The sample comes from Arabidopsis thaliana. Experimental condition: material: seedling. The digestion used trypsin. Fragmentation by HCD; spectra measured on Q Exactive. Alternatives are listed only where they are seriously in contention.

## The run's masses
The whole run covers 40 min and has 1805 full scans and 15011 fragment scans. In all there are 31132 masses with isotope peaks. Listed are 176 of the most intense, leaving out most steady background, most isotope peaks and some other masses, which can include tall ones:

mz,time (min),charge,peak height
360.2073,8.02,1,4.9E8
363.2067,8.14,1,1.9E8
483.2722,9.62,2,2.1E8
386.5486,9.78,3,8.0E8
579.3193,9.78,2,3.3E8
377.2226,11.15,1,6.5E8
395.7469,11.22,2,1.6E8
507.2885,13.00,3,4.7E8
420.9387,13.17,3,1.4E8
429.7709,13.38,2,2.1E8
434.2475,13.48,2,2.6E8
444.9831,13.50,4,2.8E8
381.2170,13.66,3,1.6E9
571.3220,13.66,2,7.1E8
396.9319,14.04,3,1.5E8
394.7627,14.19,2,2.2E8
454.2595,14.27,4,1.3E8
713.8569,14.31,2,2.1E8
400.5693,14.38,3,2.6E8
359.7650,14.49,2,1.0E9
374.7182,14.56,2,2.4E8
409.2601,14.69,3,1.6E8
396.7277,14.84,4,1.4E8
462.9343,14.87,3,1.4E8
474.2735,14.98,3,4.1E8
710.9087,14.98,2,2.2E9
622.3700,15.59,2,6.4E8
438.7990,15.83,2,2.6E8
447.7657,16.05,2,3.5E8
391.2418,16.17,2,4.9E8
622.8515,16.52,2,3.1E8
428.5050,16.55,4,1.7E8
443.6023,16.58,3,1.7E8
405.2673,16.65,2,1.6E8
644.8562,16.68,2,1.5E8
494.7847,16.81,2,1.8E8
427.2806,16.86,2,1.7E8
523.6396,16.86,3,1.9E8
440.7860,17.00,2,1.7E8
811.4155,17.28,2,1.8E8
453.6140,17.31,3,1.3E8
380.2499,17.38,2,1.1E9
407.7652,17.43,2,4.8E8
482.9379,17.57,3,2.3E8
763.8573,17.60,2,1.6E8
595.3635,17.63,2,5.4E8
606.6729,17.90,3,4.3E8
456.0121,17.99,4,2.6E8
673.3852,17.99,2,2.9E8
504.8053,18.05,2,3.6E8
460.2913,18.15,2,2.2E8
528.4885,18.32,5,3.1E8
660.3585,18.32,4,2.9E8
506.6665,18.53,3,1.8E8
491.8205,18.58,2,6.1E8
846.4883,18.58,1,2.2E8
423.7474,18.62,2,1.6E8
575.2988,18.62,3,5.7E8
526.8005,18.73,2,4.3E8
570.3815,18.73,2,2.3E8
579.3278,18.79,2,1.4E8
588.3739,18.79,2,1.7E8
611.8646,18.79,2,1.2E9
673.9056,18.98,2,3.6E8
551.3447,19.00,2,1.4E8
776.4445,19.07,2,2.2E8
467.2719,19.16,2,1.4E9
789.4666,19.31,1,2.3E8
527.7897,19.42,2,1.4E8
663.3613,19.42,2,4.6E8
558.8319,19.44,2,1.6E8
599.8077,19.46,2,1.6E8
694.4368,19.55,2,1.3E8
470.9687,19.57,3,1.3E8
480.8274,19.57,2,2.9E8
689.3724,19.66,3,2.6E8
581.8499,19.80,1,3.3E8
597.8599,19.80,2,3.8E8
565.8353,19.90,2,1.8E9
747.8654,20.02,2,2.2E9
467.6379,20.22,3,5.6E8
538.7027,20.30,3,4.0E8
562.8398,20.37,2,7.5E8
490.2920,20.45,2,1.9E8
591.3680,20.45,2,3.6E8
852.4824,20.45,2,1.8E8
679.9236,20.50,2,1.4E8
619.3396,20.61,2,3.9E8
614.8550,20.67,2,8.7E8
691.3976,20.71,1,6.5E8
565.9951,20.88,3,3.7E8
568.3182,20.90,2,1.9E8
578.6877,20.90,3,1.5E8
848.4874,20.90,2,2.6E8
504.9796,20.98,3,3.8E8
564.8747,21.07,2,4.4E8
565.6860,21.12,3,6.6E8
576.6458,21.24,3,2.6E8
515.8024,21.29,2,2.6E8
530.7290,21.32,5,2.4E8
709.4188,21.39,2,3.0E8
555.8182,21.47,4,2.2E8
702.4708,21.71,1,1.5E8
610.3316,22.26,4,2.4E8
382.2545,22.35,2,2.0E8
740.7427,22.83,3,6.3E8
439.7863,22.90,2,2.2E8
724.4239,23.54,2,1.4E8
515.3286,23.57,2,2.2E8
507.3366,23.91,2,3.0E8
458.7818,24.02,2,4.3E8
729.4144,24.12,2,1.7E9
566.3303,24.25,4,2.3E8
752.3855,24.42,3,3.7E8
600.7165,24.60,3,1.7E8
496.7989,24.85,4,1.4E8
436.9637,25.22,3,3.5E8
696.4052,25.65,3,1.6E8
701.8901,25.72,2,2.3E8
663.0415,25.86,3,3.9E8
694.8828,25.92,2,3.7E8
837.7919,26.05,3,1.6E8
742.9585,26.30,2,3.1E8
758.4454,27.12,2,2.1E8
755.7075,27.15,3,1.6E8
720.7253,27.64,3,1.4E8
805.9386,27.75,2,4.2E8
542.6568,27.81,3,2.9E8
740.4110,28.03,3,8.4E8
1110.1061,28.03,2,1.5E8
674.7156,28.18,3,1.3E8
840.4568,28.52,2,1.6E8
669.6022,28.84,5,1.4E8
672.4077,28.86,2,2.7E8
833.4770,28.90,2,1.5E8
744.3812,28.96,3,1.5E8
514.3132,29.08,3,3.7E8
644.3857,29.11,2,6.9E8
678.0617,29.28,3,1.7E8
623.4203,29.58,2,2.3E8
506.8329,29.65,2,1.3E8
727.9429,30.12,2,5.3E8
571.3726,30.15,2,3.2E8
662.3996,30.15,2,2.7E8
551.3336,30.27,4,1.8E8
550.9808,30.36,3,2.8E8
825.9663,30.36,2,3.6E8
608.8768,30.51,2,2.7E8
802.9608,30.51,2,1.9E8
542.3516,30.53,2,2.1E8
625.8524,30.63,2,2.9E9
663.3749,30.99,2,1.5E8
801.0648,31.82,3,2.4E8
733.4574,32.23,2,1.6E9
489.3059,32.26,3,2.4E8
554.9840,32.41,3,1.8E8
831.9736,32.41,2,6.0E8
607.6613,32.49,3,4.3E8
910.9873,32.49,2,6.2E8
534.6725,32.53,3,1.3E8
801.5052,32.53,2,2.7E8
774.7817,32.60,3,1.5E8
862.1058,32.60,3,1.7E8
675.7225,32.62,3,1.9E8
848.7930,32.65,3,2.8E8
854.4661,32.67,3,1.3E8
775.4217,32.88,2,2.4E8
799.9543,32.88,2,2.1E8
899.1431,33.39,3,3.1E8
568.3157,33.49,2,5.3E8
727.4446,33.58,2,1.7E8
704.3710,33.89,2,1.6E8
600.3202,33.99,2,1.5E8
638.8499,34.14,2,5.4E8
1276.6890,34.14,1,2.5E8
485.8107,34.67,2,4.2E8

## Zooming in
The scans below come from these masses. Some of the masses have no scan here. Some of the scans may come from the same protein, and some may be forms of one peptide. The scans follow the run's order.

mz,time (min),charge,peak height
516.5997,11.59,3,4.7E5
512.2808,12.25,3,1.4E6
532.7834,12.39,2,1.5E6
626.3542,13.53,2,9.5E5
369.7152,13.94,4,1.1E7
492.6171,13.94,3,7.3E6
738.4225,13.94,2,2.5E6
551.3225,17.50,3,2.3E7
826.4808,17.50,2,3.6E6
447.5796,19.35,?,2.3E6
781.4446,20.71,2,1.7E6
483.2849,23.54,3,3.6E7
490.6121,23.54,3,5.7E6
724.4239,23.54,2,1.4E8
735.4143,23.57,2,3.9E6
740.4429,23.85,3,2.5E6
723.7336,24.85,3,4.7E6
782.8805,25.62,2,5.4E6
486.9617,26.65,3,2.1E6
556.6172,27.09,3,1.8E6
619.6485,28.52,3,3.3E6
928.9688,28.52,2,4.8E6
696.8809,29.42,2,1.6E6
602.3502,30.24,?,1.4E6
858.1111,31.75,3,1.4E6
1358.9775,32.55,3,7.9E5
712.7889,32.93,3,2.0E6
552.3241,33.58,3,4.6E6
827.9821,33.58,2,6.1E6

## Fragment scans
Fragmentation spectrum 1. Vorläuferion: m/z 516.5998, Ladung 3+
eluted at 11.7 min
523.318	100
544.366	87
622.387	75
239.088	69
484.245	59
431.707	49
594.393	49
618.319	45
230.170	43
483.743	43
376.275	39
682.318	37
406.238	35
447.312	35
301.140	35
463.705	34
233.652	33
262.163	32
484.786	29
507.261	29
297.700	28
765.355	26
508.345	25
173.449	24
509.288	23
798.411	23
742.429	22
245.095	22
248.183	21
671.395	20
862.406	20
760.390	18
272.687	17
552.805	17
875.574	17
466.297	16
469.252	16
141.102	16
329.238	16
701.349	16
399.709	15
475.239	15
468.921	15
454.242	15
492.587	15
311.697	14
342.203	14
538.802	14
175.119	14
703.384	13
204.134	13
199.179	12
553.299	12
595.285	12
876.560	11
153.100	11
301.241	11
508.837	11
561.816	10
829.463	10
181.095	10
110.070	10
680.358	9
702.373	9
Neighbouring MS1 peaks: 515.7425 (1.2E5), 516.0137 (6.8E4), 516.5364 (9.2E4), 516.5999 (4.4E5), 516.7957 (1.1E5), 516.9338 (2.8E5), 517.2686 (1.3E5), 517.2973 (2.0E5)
Annotation: {"H immonium": 110.07, "y1": 175.12, "cleaved tag": 230.17, "b2^2+": 233.65, "b3^2+": 262.16, "a1": 301.24, "b4^2+": 311.70, "b1": 329.24, "y8-CH4SO^2+": 431.71, "y8^2+": 463.71, "b2": 466.30, "b3": 523.32, "a4": 594.39, "y5": 595.29, "y6-CH4SO": 618.32, "b4": 622.39, "y6": 682.32, "y7-CH4SO": 765.36, "y8-CH4SO": 862.41}
Hits:
* [TMT6plex]-VHGVPM[Oxidation]STATM[Oxidation]R (prob. 99%)
Source protein: Glutathione S-transferase F8, chloroplastic (GSTF8, Q96266)

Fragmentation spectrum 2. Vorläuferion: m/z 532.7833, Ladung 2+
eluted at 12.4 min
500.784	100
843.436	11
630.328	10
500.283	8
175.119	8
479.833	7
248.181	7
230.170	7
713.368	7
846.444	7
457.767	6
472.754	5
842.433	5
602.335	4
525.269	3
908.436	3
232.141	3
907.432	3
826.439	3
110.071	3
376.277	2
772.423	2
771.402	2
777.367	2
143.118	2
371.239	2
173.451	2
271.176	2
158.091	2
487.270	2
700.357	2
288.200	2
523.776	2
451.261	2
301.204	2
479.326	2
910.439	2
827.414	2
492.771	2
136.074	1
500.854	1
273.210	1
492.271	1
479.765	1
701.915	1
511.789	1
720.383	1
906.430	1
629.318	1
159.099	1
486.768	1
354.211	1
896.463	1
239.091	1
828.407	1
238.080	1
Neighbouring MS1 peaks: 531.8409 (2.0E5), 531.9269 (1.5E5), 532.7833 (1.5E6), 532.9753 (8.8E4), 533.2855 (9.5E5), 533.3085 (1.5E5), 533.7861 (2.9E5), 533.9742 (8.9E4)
Annotation: {"y1-NH3": 158.09, "y1": 175.12, "cleaved tag": 230.17, "y2-NH3": 271.18, "a1": 273.21, "y2": 288.20, "b1": 301.20, "y3-CH4SO": 371.24, "y4-CH4SO": 500.28, "p-CH4SO^2+": 500.78, "p-H2O^2+": 523.78, "a4": 602.34, "b4": 630.33, "y6-CH4SO": 700.36, "b5-CH4SO": 713.37, "b5": 777.37}
Hits:
* [TMT6plex]-AAEEM[Oxidation]IR (prob. 60%)
Source protein: Villin-4 (VLN4, O65570), if the peptide is right

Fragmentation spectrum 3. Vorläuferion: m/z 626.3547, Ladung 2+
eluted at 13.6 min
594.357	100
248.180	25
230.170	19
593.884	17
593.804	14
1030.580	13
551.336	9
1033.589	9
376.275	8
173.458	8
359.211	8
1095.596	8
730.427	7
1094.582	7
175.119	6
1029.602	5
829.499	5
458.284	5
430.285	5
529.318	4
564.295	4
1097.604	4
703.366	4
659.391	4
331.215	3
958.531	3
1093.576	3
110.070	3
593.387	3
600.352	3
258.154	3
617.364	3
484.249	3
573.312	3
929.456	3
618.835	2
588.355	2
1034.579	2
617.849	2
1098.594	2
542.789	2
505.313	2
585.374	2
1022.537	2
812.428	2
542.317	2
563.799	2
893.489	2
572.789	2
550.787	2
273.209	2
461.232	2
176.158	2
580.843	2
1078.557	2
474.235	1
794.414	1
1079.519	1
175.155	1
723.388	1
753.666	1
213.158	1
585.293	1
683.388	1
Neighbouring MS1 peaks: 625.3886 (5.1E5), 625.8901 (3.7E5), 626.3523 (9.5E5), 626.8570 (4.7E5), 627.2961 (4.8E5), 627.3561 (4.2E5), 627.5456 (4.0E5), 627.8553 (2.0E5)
Annotation: {"cleaved tag": 230.17, "a1": 331.22, "b1": 359.21, "y1": 376.28, "a2": 430.29, "b2": 458.28, "y2": 505.31, "b3": 529.32, "y3-CH4SO": 588.36, "p-CH4SO^2+": 594.36, "b4": 600.35, "p-NH3^2+": 617.85, "y4-CH4SO": 659.39, "b5-CH4SO": 683.39, "y4": 723.39, "y5-CH4SO": 730.43, "y5": 794.41, "b6-CH4SO": 812.43, "y6-CH4SO": 829.50, "y6": 893.49}
Hits:
* [TMT6plex]-EVAAM[Oxidation]EK[TMT6plex] (prob. 85%)
Source protein: Microtubule-associated protein 70-1 (MAP70.1, Q9C9X0) (or a close relative)

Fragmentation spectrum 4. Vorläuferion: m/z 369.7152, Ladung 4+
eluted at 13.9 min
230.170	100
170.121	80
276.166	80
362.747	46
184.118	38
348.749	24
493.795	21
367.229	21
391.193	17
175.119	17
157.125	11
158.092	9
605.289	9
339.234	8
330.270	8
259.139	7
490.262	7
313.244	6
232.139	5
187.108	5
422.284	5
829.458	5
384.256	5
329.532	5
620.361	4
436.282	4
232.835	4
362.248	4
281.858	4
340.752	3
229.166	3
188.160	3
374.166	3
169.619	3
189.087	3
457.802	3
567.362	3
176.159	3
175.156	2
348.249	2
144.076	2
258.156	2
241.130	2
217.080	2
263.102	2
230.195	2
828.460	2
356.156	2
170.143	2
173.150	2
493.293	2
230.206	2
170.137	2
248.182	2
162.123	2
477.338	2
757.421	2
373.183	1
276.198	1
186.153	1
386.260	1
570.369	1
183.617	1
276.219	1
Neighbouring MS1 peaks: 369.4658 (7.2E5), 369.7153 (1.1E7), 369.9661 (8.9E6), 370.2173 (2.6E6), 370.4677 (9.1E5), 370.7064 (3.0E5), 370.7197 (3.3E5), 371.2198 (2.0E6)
Annotation: {"y1-NH3": 158.09, "y1": 175.12, "b1^2+": 184.12, "internal-DT-CO": 189.09, "internal-DT": 217.08, "cleaved tag": 230.17, "y2-H2O": 258.16, "y2-NH3": 259.14, "internal-FD": 263.10, "y2": 276.17, "b4^3+": 329.53, "a1": 339.23, "b2^2+": 362.75, "b1": 367.23, "y3-H2O": 373.18, "y3-NH3": 374.17, "y3": 391.19, "b3^2+": 436.28, "y4": 490.26, "b4^2+": 493.80, "y5": 605.29, "internal-K[TMT6plex]FD": 620.36}
Hits:
* [TMT6plex]-HK[TMT6plex]FDVDTR (prob. 99%)
Source protein: T-complex protein 1 subunit zeta 2 (CCT6B, Q8L7N0) (or a close relative)

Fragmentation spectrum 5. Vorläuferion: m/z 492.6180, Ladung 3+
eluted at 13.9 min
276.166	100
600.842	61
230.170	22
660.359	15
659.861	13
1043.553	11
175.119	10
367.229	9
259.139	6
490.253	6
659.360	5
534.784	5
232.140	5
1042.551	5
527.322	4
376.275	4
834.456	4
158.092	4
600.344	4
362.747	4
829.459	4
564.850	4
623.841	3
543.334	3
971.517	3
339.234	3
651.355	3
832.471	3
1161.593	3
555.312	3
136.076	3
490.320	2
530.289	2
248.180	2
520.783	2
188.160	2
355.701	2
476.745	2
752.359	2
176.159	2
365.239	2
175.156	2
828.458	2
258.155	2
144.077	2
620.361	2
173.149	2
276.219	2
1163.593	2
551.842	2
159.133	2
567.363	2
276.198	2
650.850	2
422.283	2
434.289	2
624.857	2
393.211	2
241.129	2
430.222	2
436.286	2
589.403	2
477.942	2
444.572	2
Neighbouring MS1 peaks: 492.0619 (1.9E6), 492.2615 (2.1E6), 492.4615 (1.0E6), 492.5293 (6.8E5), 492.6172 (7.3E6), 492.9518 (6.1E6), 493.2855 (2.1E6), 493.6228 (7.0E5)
The same neutral mass as scan 4, at another charge and at about the same time. Shared peaks include that scan's b1, b2^2+, b3^2+, y1 and y2.
Annotation: {"y1-NH3": 158.09, "y1": 175.12, "cleaved tag": 230.17, "y2-H2O": 258.16, "y2-NH3": 259.14, "y2": 276.17, "a1": 339.23, "b2^2+": 362.75, "b1": 367.23, "b3^2+": 436.29, "b5^2+": 543.33, "y7^2+": 555.31, "b6^2+": 600.84, "internal-K[TMT6plex]FD": 620.36, "y6": 752.36}
Hits:
* [TMT6plex]-HK[TMT6plex]FDVDTR (prob. 99%)
Source protein: T-complex protein 1 subunit zeta 2 (CCT6B, Q8L7N0) (or a close relative)

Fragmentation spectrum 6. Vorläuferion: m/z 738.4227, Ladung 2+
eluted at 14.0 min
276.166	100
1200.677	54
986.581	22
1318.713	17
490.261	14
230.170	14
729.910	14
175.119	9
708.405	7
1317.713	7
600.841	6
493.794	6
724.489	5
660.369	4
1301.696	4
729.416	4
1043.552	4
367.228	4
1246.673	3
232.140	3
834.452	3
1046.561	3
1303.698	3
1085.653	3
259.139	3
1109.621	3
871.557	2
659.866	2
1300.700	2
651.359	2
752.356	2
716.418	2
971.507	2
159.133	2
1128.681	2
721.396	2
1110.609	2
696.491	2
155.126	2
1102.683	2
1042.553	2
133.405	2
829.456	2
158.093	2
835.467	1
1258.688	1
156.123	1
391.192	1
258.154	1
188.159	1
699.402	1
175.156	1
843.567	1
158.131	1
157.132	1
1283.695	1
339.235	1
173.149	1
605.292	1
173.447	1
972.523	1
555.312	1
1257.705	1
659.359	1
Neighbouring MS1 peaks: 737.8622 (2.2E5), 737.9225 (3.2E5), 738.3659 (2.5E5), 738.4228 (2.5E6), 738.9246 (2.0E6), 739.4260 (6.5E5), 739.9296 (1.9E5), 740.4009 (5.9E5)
The same neutral mass as scan 4, at another charge and at about the same time. The peaks in common include that scan's b1, b4^2+, y1, y2, y3, y4 and y5.
Annotation: {"y1-NH3": 158.09, "y1": 175.12, "cleaved tag": 230.17, "y2-H2O": 258.15, "y2-NH3": 259.14, "y2": 276.17, "a1": 339.24, "b1": 367.23, "y3": 391.19, "y4": 490.26, "b4^2+": 493.79, "y7^2+": 555.31, "b6^2+": 600.84, "y5": 605.29, "b7^2+": 651.36, "a2": 696.49, "b2": 724.49, "p-H2O^2+": 729.42, "p-NH3^2+": 729.91, "y6": 752.36, "a3": 843.57, "b3": 871.56, "b4": 986.58, "b5": 1085.65, "y7": 1109.62, "b6": 1200.68}
Hits:
* [TMT6plex]-HK[TMT6plex]FDVDTR (prob. 99%)
Source protein: T-complex protein 1 subunit zeta 2 (CCT6B, Q8L7N0) (or a close relative)

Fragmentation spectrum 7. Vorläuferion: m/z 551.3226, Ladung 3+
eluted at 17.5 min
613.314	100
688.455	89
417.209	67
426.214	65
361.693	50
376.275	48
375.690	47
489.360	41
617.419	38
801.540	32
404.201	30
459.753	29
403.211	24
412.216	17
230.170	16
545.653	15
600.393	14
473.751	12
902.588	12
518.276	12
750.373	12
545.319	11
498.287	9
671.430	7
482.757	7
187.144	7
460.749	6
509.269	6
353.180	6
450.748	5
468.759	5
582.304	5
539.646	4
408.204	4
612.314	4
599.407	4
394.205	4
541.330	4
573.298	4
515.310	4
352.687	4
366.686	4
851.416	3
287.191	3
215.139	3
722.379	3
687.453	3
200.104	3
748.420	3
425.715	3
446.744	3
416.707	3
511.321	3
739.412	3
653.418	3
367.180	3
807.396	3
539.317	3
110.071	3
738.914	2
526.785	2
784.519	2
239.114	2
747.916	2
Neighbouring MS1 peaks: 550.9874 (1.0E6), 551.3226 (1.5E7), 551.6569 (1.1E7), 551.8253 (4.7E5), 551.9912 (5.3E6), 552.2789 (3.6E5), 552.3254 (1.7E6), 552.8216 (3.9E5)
Annotation: {"H immonium": 110.07, "internal-TI-CO": 187.14, "internal-AQ": 200.10, "internal-TI": 215.14, "cleaved tag": 230.17, "internal-HT": 239.11, "b1": 287.19, "b5-H2O^2+": 366.69, "b5-NH3^2+": 367.18, "b5^2+": 375.69, "y1": 376.28, "b6-H2O^2+": 417.21, "b6^2+": 426.21, "b7-H2O^2+": 473.75, "b7^2+": 482.76, "y2": 489.36, "b3": 498.29, "b8-H2O^2+": 509.27, "y7-H2O^2+": 511.32, "b8^2+": 518.28, "p-H2O^3+": 545.32, "p-NH3^3+": 545.65, "b9-H2O^2+": 573.30, "b9^2+": 582.30, "y3-H2O": 599.41, "y3-NH3": 600.39, "b4": 613.31, "y3": 617.42, "y4-NH3": 671.43, "y4": 688.46, "a5": 722.38, "b5": 750.37, "y5-NH3": 784.52, "y5": 801.54, "b6": 851.42, "y6": 902.59}
Hits:
* [TMT6plex]-GPNDHTIAQIK[TMT6plex] (prob. 99%)
Source protein: T-complex protein 1 subunit zeta 2 (CCT6B, Q8L7N0) (or a close relative)

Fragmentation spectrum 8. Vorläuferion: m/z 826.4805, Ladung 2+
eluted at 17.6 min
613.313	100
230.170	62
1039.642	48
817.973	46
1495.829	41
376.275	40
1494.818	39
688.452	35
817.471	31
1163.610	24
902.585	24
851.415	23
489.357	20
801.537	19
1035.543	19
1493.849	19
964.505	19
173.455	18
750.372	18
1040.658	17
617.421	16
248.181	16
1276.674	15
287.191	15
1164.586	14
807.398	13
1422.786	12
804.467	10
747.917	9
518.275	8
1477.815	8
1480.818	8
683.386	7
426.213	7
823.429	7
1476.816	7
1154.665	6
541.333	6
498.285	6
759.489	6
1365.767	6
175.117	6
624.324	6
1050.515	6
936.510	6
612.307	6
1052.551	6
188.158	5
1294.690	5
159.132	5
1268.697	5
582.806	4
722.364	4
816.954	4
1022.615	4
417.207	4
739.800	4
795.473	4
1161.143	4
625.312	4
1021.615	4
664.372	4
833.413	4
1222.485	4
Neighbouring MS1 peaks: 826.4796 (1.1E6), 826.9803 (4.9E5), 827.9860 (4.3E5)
Same neutral mass as scan 7, at another charge and at about the same time. The peaks in common include that scan's b6^2+, b8^2+, y1, y2, y3, y4, y5 and y6.
Annotation: {"cleaved tag": 230.17, "b1": 287.19, "y1": 376.28, "b6-H2O^2+": 417.21, "b6^2+": 426.21, "y2": 489.36, "b3": 498.29, "b8^2+": 518.28, "b4": 613.31, "y3": 617.42, "y10^2+": 683.39, "y4": 688.45, "b5": 750.37, "y5": 801.54, "p-H2O^2+": 817.47, "p-NH3^2+": 817.97, "a6": 823.43, "b6-H2O": 833.41, "b6": 851.42, "y6": 902.59, "a7": 936.51, "b7": 964.51, "y7-NH3": 1022.62, "b8": 1035.54, "y7": 1039.64, "y8": 1154.67, "b9": 1163.61, "y9": 1268.70, "b10": 1276.67, "y10": 1365.77}
Hits:
* [TMT6plex]-GPNDHTIAQIK[TMT6plex] (prob. 99%)
Source protein: T-complex protein 1 subunit zeta 2 (CCT6B, Q8L7N0) (or a close relative)

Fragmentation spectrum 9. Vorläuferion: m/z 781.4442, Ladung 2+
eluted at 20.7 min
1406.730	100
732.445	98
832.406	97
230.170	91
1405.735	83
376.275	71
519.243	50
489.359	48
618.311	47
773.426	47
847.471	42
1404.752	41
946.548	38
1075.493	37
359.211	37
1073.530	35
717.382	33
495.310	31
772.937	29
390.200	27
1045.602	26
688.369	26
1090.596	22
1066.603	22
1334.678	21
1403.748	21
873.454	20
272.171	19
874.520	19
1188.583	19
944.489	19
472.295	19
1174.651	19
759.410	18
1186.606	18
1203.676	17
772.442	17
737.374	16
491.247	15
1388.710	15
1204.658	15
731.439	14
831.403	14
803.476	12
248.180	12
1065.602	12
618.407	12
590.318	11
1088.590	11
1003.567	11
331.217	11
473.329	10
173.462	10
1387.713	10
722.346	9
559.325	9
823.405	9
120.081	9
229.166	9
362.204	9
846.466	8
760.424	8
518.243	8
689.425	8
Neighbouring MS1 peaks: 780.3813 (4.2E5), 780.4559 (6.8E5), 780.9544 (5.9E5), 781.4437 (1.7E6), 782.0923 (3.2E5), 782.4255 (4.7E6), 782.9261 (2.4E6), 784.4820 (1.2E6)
Annotation: {"cleaved tag": 230.17, "a1": 331.22, "b1": 359.21, "y1": 376.28, "b2": 472.30, "y2": 489.36, "b3": 559.33, "y3": 618.41, "b4": 688.37, "b5": 759.41, "p-H2O^2+": 772.44, "p-NH3^2+": 772.94, "y5": 803.48, "b6": 873.45, "y6": 874.52, "b7": 944.49, "y7": 1003.57, "b8": 1073.53, "y8": 1090.60, "b9": 1186.61, "y9": 1203.68}
Hits:
* [TMT6plex]-ELSEANAEIK[TMT6plex] (prob. 99%)
Source protein: Microtubule-associated protein 70-1 (MAP70.1, Q9C9X0)

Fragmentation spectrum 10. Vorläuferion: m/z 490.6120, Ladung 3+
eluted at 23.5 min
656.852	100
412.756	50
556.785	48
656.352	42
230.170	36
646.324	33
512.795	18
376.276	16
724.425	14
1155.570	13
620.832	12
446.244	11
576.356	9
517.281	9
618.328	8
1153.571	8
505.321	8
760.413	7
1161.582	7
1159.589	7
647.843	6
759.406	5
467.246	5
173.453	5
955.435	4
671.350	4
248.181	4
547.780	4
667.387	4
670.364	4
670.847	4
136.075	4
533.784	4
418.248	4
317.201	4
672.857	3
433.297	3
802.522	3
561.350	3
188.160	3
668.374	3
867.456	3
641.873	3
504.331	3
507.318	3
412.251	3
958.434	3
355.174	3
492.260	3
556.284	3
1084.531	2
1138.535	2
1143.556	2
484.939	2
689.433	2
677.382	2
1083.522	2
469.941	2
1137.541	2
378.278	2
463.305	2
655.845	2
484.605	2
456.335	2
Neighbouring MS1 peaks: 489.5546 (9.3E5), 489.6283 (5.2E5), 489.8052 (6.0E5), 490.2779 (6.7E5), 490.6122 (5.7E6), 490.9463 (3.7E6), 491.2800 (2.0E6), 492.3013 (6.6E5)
Annotation: none
Hits: no peptide assigned

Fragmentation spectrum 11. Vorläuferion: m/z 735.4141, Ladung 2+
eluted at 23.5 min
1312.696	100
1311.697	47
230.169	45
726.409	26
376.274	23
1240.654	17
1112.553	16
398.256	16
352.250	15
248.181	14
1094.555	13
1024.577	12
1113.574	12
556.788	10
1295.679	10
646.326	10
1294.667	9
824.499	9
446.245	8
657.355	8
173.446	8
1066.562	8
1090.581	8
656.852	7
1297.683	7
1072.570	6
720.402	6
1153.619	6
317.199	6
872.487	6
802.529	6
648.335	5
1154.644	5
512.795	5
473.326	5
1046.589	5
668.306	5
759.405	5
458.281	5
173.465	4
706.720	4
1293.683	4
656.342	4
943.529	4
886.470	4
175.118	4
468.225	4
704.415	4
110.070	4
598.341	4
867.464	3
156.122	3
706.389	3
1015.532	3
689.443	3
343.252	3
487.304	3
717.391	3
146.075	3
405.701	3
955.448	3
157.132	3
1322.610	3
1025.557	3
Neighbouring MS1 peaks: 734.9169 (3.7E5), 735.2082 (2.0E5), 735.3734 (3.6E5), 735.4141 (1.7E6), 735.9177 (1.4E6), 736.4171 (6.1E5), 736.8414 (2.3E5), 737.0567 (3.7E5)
Annotation: {"cleaved tag": 230.17, "b1": 317.20, "y1": 376.27, "b2": 446.25, "y7^2+": 512.80, "y3": 598.34, "b4": 646.33, "p-H2O^2+": 726.41, "b5": 759.41, "y5": 824.50, "b6": 872.49, "b7": 943.53, "y7": 1024.58, "b8": 1094.56, "y8": 1153.62}
Hits:
* [TMT6plex]-SEAELLAEK[TMT6plex] with a sodium ion in place of a proton (+21.982 Da); the site is not settled (prob. 90%)
Source protein: Malate dehydrogenase [NADP], chloroplastic (At5g58330, Q8H1E2)

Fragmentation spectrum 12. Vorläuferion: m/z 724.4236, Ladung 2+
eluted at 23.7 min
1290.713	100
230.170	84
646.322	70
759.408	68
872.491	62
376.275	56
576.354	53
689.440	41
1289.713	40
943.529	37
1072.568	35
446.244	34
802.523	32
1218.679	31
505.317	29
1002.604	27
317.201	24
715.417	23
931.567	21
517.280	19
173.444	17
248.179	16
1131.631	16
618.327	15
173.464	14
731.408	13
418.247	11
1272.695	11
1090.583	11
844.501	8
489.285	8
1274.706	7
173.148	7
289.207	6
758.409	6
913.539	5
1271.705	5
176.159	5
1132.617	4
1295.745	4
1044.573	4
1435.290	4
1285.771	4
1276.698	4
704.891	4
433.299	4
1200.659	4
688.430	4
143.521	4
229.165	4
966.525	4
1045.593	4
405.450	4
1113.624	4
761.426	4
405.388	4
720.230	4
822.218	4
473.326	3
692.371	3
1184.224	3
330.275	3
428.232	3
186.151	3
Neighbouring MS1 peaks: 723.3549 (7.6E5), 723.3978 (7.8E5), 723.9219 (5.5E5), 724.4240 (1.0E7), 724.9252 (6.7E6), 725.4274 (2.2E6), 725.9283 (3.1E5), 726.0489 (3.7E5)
Relative to scan 11, this peptide measures about 21.98 Da lighter. Shared peaks include that scan's b1, b2, b4, b5, b6, b7 and y1. Shifted by that mass: that scan's b8 to 1072.57, y3 to 576.35, y5 to 802.52, y7 to 1002.60.
Annotation: {"cleaved tag": 230.17, "a1": 289.21, "b1": 317.20, "y1": 376.28, "a2": 418.25, "b2-H2O": 428.23, "b2": 446.24, "a3": 489.29, "y2": 505.32, "b3": 517.28, "y3": 576.35, "a4": 618.33, "b4": 646.32, "y4": 689.44, "p-H2O^2+": 715.42, "a5": 731.41, "b5": 759.41, "y5": 802.52, "a6": 844.50, "b6": 872.49, "y6": 931.57, "b7": 943.53, "y7": 1002.60, "a8": 1044.57, "b8": 1072.57, "y8-H2O": 1113.62}
Hits:
* [TMT6plex]-SEAELLAEK[TMT6plex] (prob. 99%)
Source protein: Malate dehydrogenase [NADP], chloroplastic (At5g58330, Q8H1E2)

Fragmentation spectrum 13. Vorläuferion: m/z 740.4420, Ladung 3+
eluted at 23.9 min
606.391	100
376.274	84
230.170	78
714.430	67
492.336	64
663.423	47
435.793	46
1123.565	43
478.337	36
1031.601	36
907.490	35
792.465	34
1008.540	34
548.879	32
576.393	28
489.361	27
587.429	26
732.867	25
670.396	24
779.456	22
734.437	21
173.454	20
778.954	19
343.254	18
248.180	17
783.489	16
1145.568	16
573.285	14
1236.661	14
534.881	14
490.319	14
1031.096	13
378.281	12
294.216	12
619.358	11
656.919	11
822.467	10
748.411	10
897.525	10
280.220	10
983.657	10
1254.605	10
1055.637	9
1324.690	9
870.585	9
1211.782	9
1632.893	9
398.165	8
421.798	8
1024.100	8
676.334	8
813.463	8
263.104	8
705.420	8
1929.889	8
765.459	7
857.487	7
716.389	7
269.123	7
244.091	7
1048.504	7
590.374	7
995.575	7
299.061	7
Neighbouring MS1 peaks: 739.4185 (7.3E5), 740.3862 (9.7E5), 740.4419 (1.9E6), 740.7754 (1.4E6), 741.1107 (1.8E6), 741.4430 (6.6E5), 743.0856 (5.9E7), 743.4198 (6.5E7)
Annotation: {"cleaved tag": 230.17, "b1^2+": 294.22, "y1": 376.27, "b4^2+": 435.79, "y2": 489.36, "b5^2+": 492.34, "b6^2+": 548.88, "y3": 576.39, "b1": 587.43, "b7^2+": 606.39, "b8^2+": 656.92, "y4": 663.42, "b9-H2O^2+": 705.42, "b9^2+": 714.43, "p-H2O^3+": 734.44, "b10^2+": 778.95, "b10^2+ isotope": 779.46, "y5": 792.47, "b11-H2O^2+": 813.46, "b11^2+": 822.47, "b4": 870.59, "y6": 907.49, "b5": 983.66, "y7": 1008.54, "y8": 1123.57, "b7": 1211.78, "y9": 1236.66, "y13": 1632.89}
Hits:
* [TMT6plex]-K[TMT6plex]PVSLIDTDESSIK[TMT6plex] (prob. 99%)
Source protein: Spermidine synthase 2 (SPDSYN2, O48661)

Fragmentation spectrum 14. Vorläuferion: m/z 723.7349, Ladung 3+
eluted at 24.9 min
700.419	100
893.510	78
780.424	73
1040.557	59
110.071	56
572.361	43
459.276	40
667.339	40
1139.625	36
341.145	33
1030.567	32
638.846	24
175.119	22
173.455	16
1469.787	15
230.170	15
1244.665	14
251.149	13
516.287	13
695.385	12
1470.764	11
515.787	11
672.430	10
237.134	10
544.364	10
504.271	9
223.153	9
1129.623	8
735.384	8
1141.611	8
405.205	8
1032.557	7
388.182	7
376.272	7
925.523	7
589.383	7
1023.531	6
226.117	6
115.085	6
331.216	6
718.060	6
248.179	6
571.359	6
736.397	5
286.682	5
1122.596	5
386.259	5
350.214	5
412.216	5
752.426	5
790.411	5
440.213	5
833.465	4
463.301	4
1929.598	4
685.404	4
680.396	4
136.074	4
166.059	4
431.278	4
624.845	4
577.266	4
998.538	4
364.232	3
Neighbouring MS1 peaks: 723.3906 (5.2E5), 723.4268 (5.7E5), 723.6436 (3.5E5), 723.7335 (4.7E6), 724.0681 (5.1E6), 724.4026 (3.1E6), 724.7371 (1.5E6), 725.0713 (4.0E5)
Annotation: {"H immonium": 110.07, "Y immonium": 136.07, "y1": 175.12, "internal-HL-CO": 223.15, "internal-QP": 226.12, "cleaved tag": 230.17, "internal-VH": 237.13, "internal-HL": 251.15, "b1": 331.22, "internal-PQD": 341.15, "internal-HLI": 364.23, "y3-NH3": 388.18, "y3": 405.21, "a2": 431.28, "internal-PQDV": 440.21, "b2": 459.28, "internal-VHLI": 463.30, "y4": 504.27, "y8^2+": 515.79, "y8^2+ isotope": 516.29, "a3": 544.36, "b3": 572.36, "b9^2+": 638.85, "y5": 667.34, "b10^2+": 695.39, "b4": 700.42, "p-NH3^3+": 718.06, "y12^2+": 735.38, "y6": 780.42, "y13-H2O^2+": 790.41, "b12^2+": 833.47, "y7": 893.51, "b6": 925.52, "b7-NH3": 1023.53, "y8": 1030.57, "b7": 1040.56, "b8-NH3": 1122.60, "y9": 1129.62, "b8": 1139.63, "y10": 1244.67, "y12": 1469.79}
Hits:
* [TMT6plex]-TQIQPQDVHLIYVTER (prob. 99%)
Source protein: hypothetical protein (At1g21670, A0A178WNC1)

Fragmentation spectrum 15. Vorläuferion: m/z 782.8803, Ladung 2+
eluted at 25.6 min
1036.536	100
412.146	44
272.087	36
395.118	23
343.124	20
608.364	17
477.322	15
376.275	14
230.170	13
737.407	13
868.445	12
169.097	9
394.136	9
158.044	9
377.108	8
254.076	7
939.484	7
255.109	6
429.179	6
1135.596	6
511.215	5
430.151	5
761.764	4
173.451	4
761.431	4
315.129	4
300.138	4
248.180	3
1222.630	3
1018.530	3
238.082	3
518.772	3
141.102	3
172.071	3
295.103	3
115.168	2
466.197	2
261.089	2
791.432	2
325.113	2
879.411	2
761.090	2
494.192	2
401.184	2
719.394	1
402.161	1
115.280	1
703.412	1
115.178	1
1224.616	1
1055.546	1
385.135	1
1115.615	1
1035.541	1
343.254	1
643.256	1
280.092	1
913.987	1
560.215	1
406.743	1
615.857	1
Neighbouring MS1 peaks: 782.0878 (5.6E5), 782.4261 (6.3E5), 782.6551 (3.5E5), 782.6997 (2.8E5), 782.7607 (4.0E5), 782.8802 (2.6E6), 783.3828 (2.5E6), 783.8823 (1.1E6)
Annotation: none
Hits: no confident match

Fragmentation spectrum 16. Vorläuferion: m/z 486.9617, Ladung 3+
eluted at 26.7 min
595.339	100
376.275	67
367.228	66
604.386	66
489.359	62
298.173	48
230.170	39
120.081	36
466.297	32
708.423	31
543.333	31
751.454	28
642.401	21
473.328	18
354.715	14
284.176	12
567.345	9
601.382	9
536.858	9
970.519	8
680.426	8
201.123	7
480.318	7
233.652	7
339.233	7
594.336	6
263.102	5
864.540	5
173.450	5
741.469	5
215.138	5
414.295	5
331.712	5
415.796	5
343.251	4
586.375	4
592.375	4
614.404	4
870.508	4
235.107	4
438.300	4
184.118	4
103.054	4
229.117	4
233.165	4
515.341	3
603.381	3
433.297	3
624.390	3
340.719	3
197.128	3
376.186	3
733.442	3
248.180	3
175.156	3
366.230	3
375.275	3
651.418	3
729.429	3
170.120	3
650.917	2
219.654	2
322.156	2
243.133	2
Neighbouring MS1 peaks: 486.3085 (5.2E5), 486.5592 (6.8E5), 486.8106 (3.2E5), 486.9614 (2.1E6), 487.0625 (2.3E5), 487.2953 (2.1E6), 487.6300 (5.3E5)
Annotation: {"F immonium": 120.08, "b1^2+": 184.12, "internal-VE-CO": 201.12, "internal-EL-CO": 215.14, "internal-VE": 229.12, "cleaved tag": 230.17, "b2^2+": 233.65, "internal-FD-CO": 235.11, "internal-EL": 243.13, "internal-FD": 263.10, "b3^2+": 298.17, "a1": 339.23, "b4^2+": 354.72, "b1": 367.23, "internal-LFD": 376.19, "y1": 376.28, "a2": 438.30, "b2": 466.30, "y2": 489.36, "a3": 567.35, "y3-H2O": 586.38, "b3": 595.34, "y3": 604.39, "a4": 680.43, "b4": 708.42, "y4-H2O": 733.44, "y4": 751.45, "y5": 864.54, "b6": 970.52}
Hits:
* [TMT6plex]-HVELFDLK[TMT6plex] (prob. 99%)
Source protein: hypothetical protein (At1g21670, A0A178WNC1)
Further peaks fit a co-eluting peptide: [TMT6plex]-IAEVVELEK[TMT6plex]PK[TMT6plex] [z=4] - y2 473.33, b3 543.33, b4 642.40, b5 741.47, b6 870.51

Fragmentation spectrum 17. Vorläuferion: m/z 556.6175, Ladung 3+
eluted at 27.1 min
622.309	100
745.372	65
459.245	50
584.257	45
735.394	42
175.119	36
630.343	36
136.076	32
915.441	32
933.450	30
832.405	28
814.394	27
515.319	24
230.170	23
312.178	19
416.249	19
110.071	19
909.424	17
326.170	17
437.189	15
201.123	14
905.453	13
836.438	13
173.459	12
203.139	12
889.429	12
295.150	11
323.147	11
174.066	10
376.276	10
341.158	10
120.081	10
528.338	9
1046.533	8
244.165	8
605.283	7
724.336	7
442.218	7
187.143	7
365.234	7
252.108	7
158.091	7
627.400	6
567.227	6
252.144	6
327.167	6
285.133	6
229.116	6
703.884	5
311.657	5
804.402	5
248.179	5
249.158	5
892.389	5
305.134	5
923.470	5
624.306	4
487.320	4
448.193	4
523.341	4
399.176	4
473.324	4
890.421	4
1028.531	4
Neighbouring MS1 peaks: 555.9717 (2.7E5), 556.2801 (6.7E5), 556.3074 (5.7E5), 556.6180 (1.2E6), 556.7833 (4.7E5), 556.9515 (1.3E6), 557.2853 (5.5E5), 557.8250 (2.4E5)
Annotation: {"H immonium": 110.07, "F immonium": 120.08, "Y immonium": 136.08, "y1-NH3": 158.09, "y1": 175.12, "cleaved tag": 230.17, "internal-FH": 285.13, "y2-NH3": 295.15, "y4^2+": 311.66, "y2": 312.18, "b1": 416.25, "y3-NH3": 442.22, "y3": 459.25, "a2": 487.32, "b2": 515.32, "y4-NH3": 605.28, "y4": 622.31, "b3": 630.34, "y5": 735.39, "b4": 745.37, "b5-H2O": 814.39, "b5": 832.41, "y6": 836.44, "y7-H2O": 905.45, "b6-H2O": 915.44, "y7": 923.47, "b6": 933.45, "b7-H2O": 1028.53, "b7": 1046.53}
Hits:
* [TMT6plex]-WVDDSTLYFHR (prob. 99%)
Source protein: hypothetical protein (At1g21670, A0A178WNC1)

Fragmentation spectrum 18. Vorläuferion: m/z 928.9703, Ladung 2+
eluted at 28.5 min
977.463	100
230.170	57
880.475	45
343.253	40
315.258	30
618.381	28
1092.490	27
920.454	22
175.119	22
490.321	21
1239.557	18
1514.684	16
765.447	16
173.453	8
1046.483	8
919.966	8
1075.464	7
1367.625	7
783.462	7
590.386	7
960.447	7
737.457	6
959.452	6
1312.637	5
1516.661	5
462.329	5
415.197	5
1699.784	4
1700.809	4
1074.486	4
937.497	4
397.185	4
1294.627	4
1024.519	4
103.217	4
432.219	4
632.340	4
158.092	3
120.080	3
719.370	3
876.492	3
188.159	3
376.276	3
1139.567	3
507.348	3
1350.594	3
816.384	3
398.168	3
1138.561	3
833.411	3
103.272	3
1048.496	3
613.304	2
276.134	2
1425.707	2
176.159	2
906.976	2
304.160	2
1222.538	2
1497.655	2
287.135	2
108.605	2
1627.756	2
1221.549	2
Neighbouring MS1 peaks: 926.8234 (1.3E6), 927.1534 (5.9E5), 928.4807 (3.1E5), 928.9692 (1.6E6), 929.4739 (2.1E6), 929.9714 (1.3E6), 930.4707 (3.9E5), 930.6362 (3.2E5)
Annotation: {"F immonium": 120.08, "y1-NH3": 158.09, "y1": 175.12, "cleaved tag": 230.17, "internal-FQ": 276.13, "y2-NH3": 287.14, "y2": 304.16, "a1": 315.26, "b1": 343.25, "y3-NH3": 415.20, "y3": 432.22, "a2": 462.33, "b2": 490.32, "a3": 590.39, "b3": 618.38, "y5": 632.34, "y6": 719.37, "a4": 737.46, "b4": 765.45, "y7-NH3": 816.38, "y7": 833.41, "b5": 880.48, "p-H2O^2+": 919.97, "b6": 937.50, "y9-H2O": 959.45, "y9-H2O isotope": 960.45, "y9": 977.46, "b7": 1024.52, "y10-H2O": 1074.49, "y10-NH3": 1075.46, "y10": 1092.49, "b8": 1138.56, "b8 isotope": 1139.57, "y11-H2O": 1221.55, "y11-NH3": 1222.54, "y11": 1239.56, "b10-H2O": 1294.63, "b10": 1312.64, "y12-NH3": 1350.59, "y12": 1367.63, "b11": 1425.71, "y13-NH3": 1497.66, "y13": 1514.68}
Hits:
* [TMT6plex]-IFQFN[Deamidated]GSNSSIQER (prob. 99%)
Source protein: Villin-4 (VLN4, O65570)

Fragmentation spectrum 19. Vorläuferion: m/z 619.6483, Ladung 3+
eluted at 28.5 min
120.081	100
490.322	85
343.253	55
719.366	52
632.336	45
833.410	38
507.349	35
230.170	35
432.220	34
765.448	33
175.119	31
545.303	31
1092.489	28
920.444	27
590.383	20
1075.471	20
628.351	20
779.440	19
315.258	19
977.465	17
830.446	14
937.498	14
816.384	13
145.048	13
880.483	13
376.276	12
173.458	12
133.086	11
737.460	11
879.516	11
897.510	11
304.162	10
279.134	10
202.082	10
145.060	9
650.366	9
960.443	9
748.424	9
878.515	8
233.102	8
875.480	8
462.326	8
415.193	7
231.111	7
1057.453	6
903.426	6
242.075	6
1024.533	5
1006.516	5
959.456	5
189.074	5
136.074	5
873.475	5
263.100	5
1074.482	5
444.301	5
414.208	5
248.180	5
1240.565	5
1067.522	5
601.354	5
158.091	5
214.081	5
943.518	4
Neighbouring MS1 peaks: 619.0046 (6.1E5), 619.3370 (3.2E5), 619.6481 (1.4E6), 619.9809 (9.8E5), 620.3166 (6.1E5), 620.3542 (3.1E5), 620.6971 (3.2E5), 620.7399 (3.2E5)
The same neutral mass as scan 18, at another charge and at about the same time. Recurring here: that scan's y1, y2, y3, y5, y6, y7, y9 and y10.
Annotation: {"F immonium": 120.08, "internal-GS": 145.06, "y1-NH3": 158.09, "y1": 175.12, "internal-SN": 202.08, "cleaved tag": 230.17, "internal-FN[Deamidated]": 263.10, "y2": 304.16, "a1": 315.26, "b1": 343.25, "y3-H2O": 414.21, "y3-NH3": 415.19, "y3": 432.22, "a2": 462.33, "b2": 490.32, "y4": 545.30, "a3": 590.38, "b3-NH3": 601.35, "y5": 632.34, "y6": 719.37, "b4-NH3": 748.42, "b4": 765.45, "y7-NH3": 816.38, "y7": 833.41, "b5": 880.48, "y8": 920.44, "b6": 937.50, "y9-H2O": 959.46, "y9-NH3": 960.44, "y9": 977.47, "b7-H2O": 1006.52, "b7": 1024.53, "y10-H2O": 1074.48, "y10-NH3": 1075.47, "y10": 1092.49}
Hits:
* [TMT6plex]-IFQFN[Deamidated]GSNSSIQER (prob. 99%)
Source protein: Villin-4 (VLN4, O65570)

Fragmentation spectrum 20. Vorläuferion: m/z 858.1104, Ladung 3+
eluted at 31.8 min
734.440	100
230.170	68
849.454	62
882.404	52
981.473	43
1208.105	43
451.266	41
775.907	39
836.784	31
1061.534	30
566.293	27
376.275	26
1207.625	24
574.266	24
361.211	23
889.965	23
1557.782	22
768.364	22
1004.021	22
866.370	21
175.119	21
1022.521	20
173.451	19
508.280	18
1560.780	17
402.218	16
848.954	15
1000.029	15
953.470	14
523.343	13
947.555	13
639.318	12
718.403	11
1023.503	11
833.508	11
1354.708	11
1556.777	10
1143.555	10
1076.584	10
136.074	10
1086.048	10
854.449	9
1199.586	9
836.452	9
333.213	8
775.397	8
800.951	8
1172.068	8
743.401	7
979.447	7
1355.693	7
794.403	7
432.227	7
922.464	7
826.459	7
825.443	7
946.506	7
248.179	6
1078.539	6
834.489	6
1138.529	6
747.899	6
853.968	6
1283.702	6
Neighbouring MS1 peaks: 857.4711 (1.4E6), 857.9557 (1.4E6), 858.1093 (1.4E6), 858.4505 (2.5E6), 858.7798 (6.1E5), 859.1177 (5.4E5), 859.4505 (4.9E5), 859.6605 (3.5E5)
Annotation: {"Y immonium": 136.07, "y1": 175.12, "cleaved tag": 230.17, "b2": 402.22, "y3": 451.27, "y4": 566.29, "b4": 574.27, "b9^2+": 718.40, "y10^2+": 747.90, "b10^2+": 775.91, "y6": 794.40, "b11^2+": 825.44, "y12^2+": 853.97, "b6": 866.37, "b12^2+": 889.97, "b13^2+": 946.51, "b7": 979.45, "y14^2+": 1000.03, "b14^2+": 1004.02, "y8": 1022.52, "b15^2+": 1061.53, "y16^2+": 1086.05, "y17^2+": 1143.56}
Hits:
* [TMT6plex]-GDGDYELVK[TMT6plex]DVEIDDYLR (prob. 99%)
Source protein: Malate dehydrogenase [NADP], chloroplastic (At5g58330, Q8H1E2)
Further peaks fit a co-eluting peptide: [TMT6plex]-MFMENVPNFK[TMT6plex] [z=2] - y1 376.28, b2 508.28, y2 523.34, b3 639.32, y4 734.44, b4 768.36, y5 833.51, b5 882.40, y6 947.56, b6 981.47, y8 1207.63, y9 1354.71

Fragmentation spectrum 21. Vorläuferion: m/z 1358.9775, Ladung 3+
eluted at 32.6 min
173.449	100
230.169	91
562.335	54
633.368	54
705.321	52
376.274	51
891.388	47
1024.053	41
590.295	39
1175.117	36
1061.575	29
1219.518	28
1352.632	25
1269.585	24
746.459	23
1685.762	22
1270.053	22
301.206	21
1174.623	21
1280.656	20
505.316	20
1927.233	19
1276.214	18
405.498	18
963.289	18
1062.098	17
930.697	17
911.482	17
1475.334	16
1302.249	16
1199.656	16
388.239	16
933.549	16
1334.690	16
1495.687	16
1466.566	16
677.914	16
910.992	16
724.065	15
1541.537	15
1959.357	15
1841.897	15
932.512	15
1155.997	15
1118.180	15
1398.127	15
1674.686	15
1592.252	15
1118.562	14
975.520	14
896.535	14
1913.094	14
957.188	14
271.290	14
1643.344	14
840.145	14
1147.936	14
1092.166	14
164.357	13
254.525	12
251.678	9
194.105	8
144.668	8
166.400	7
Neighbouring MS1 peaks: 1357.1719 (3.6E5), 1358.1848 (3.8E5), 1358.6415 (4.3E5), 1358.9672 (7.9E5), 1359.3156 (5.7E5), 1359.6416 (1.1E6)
Annotation: {"cleaved tag": 230.17, "b1": 301.21, "y1": 376.27, "b2": 388.24, "y2": 505.32, "y3": 562.34, "b4": 590.30, "y4": 633.37, "b5": 705.32, "y5": 746.46, "b7": 891.39, "y7": 1061.58, "y17^2+": 1174.62, "y17^2+ isotope": 1175.12, "b18^2+": 1219.52, "p-NH3^3+": 1352.63}
Hits:
* [TMT6plex]-ASSDDADC[Carbamidomethyl]NAEEC[Carbamidomethyl]APEK[TMT6plex]EVGTVSMEWLAGEK[TMT6plex] via the M+2 peak (prob. 90%)
Source protein: Protein MAINTENANCE OF PSII UNDER HIGH LIGHT 1 (MPH1, Q9FL44)

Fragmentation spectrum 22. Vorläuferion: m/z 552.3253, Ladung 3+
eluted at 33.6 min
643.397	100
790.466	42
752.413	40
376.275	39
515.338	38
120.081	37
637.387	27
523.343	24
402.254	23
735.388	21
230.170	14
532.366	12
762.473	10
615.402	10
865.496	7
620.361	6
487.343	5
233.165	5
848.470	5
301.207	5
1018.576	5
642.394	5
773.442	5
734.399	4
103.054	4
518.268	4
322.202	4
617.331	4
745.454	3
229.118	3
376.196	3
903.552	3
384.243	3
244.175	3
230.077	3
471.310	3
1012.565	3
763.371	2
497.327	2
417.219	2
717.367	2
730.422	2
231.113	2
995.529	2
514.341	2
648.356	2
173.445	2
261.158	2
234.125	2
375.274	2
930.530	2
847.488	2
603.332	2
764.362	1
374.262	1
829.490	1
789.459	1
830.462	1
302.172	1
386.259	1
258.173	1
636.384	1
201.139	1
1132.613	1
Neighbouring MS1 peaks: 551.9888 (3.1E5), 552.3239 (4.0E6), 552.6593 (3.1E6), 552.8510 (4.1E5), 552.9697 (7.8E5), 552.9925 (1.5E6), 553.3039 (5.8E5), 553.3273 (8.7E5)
Annotation: {"F immonium": 120.08, "internal-LD": 229.12, "internal-DN": 230.08, "cleaved tag": 230.17, "internal-FL-CO": 233.17, "internal-FL": 261.16, "b1": 301.21, "a2": 374.26, "y1": 376.28, "b2-H2O": 384.24, "b2": 402.25, "a3": 487.34, "b3-H2O": 497.33, "b3": 515.34, "y2": 523.34, "a4": 615.40, "y3-NH3": 620.36, "y3": 637.39, "b4": 643.40, "y4-H2O": 734.40, "y4-NH3": 735.39, "y4": 752.41, "a5": 762.47, "b5-NH3": 773.44, "b5": 790.47, "y5-H2O": 847.49, "y5-NH3": 848.47, "y5": 865.50, "b6": 903.55, "y6": 1012.57, "b7": 1018.58, "b8": 1132.61}
Hits:
* [TMT6plex]-ATLQFLDNFK[TMT6plex] (prob. 99%)
Source protein: T-complex protein 1 subunit zeta 2 (CCT6B, Q8L7N0)

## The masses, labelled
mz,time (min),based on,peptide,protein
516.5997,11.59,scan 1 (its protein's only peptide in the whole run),[TMT6plex]-VHGVPM[Oxidation]STATM[Oxidation]R,GSTF8 (rests on one peptide)
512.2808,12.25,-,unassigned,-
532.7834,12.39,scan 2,[TMT6plex]-AAEEM[Oxidation]IR (uncertain),"VLN4, if the peptide is right"
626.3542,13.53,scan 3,[TMT6plex]-EVAAM[Oxidation]EK[TMT6plex],MAP70.1 (or a close relative)
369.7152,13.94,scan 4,[TMT6plex]-HK[TMT6plex]FDVDTR,CCT6B (or a close relative)
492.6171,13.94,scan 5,[TMT6plex]-HK[TMT6plex]FDVDTR,CCT6B (or a close relative)
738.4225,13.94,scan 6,[TMT6plex]-HK[TMT6plex]FDVDTR,CCT6B (or a close relative)
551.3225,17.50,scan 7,[TMT6plex]-GPNDHTIAQIK[TMT6plex],CCT6B (or a close relative)
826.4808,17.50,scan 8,[TMT6plex]-GPNDHTIAQIK[TMT6plex],CCT6B (or a close relative)
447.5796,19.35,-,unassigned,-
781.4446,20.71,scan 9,[TMT6plex]-ELSEANAEIK[TMT6plex],MAP70.1
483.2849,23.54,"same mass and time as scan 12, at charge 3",[TMT6plex]-SEAELLAEK[TMT6plex],At5g58330
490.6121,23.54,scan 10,unassigned,-
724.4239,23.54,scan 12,[TMT6plex]-SEAELLAEK[TMT6plex],At5g58330
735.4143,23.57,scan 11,"[TMT6plex]-SEAELLAEK[TMT6plex], carrying a sodium ion in place of a proton (+21.982 Da) at an undetermined site",At5g58330
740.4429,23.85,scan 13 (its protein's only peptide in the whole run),[TMT6plex]-K[TMT6plex]PVSLIDTDESSIK[TMT6plex],SPDSYN2 (rests on one peptide)
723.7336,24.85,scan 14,[TMT6plex]-TQIQPQDVHLIYVTER,hypothetical protein (A0A178WNC1)
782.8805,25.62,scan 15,unassigned,-
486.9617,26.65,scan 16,[TMT6plex]-HVELFDLK[TMT6plex],hypothetical protein (A0A178WNC1)
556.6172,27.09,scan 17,[TMT6plex]-WVDDSTLYFHR,hypothetical protein (A0A178WNC1)
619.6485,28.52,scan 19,[TMT6plex]-IFQFN[Deamidated]GSNSSIQER,VLN4
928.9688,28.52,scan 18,[TMT6plex]-IFQFN[Deamidated]GSNSSIQER,VLN4
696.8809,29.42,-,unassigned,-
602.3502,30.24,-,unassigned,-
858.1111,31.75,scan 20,[TMT6plex]-GDGDYELVK[TMT6plex]DVEIDDYLR,At5g58330
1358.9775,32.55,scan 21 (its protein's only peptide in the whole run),[TMT6plex]-ASSDDADC[Carbamidomethyl]NAEEC[Carbamidomethyl]APEK[TMT6plex]EVGTVSMEWLAGEK[TMT6plex] via the M+2 peak,MPH1 (rests on one peptide)
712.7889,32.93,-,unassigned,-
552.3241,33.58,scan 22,[TMT6plex]-ATLQFLDNFK[TMT6plex],CCT6B
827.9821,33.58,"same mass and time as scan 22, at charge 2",[TMT6plex]-ATLQFLDNFK[TMT6plex],CCT6B

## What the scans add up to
- Scans 3 and 9: 2 peptides of Microtubule-associated protein 70-1 (MAP70.1, Q9C9X0). These scans cover residues 85-94 and 570-576 of its 622 residues. 1 of the peptides could also come from a close relative.
- Scans 4, 5, 6, 7, 8 and 22: 3 peptides of T-complex protein 1 subunit zeta 2 (CCT6B, Q8L7N0). These scans cover residues 128-137, 201-208 and 380-390 of its 535 residues. 2 of the peptides could also come from a close relative.
- Scans 11, 12 and 20: 2 peptides of Malate dehydrogenase [NADP], chloroplastic (At5g58330, Q8H1E2). These scans cover residues 385-402 and 408-416 of its 443 residues.
- Scans 14, 16 and 17: 3 peptides of hypothetical protein (At1g21670, A0A178WNC1). These scans cover residues 93-108, 255-265 and 328-335 of its 703 residues.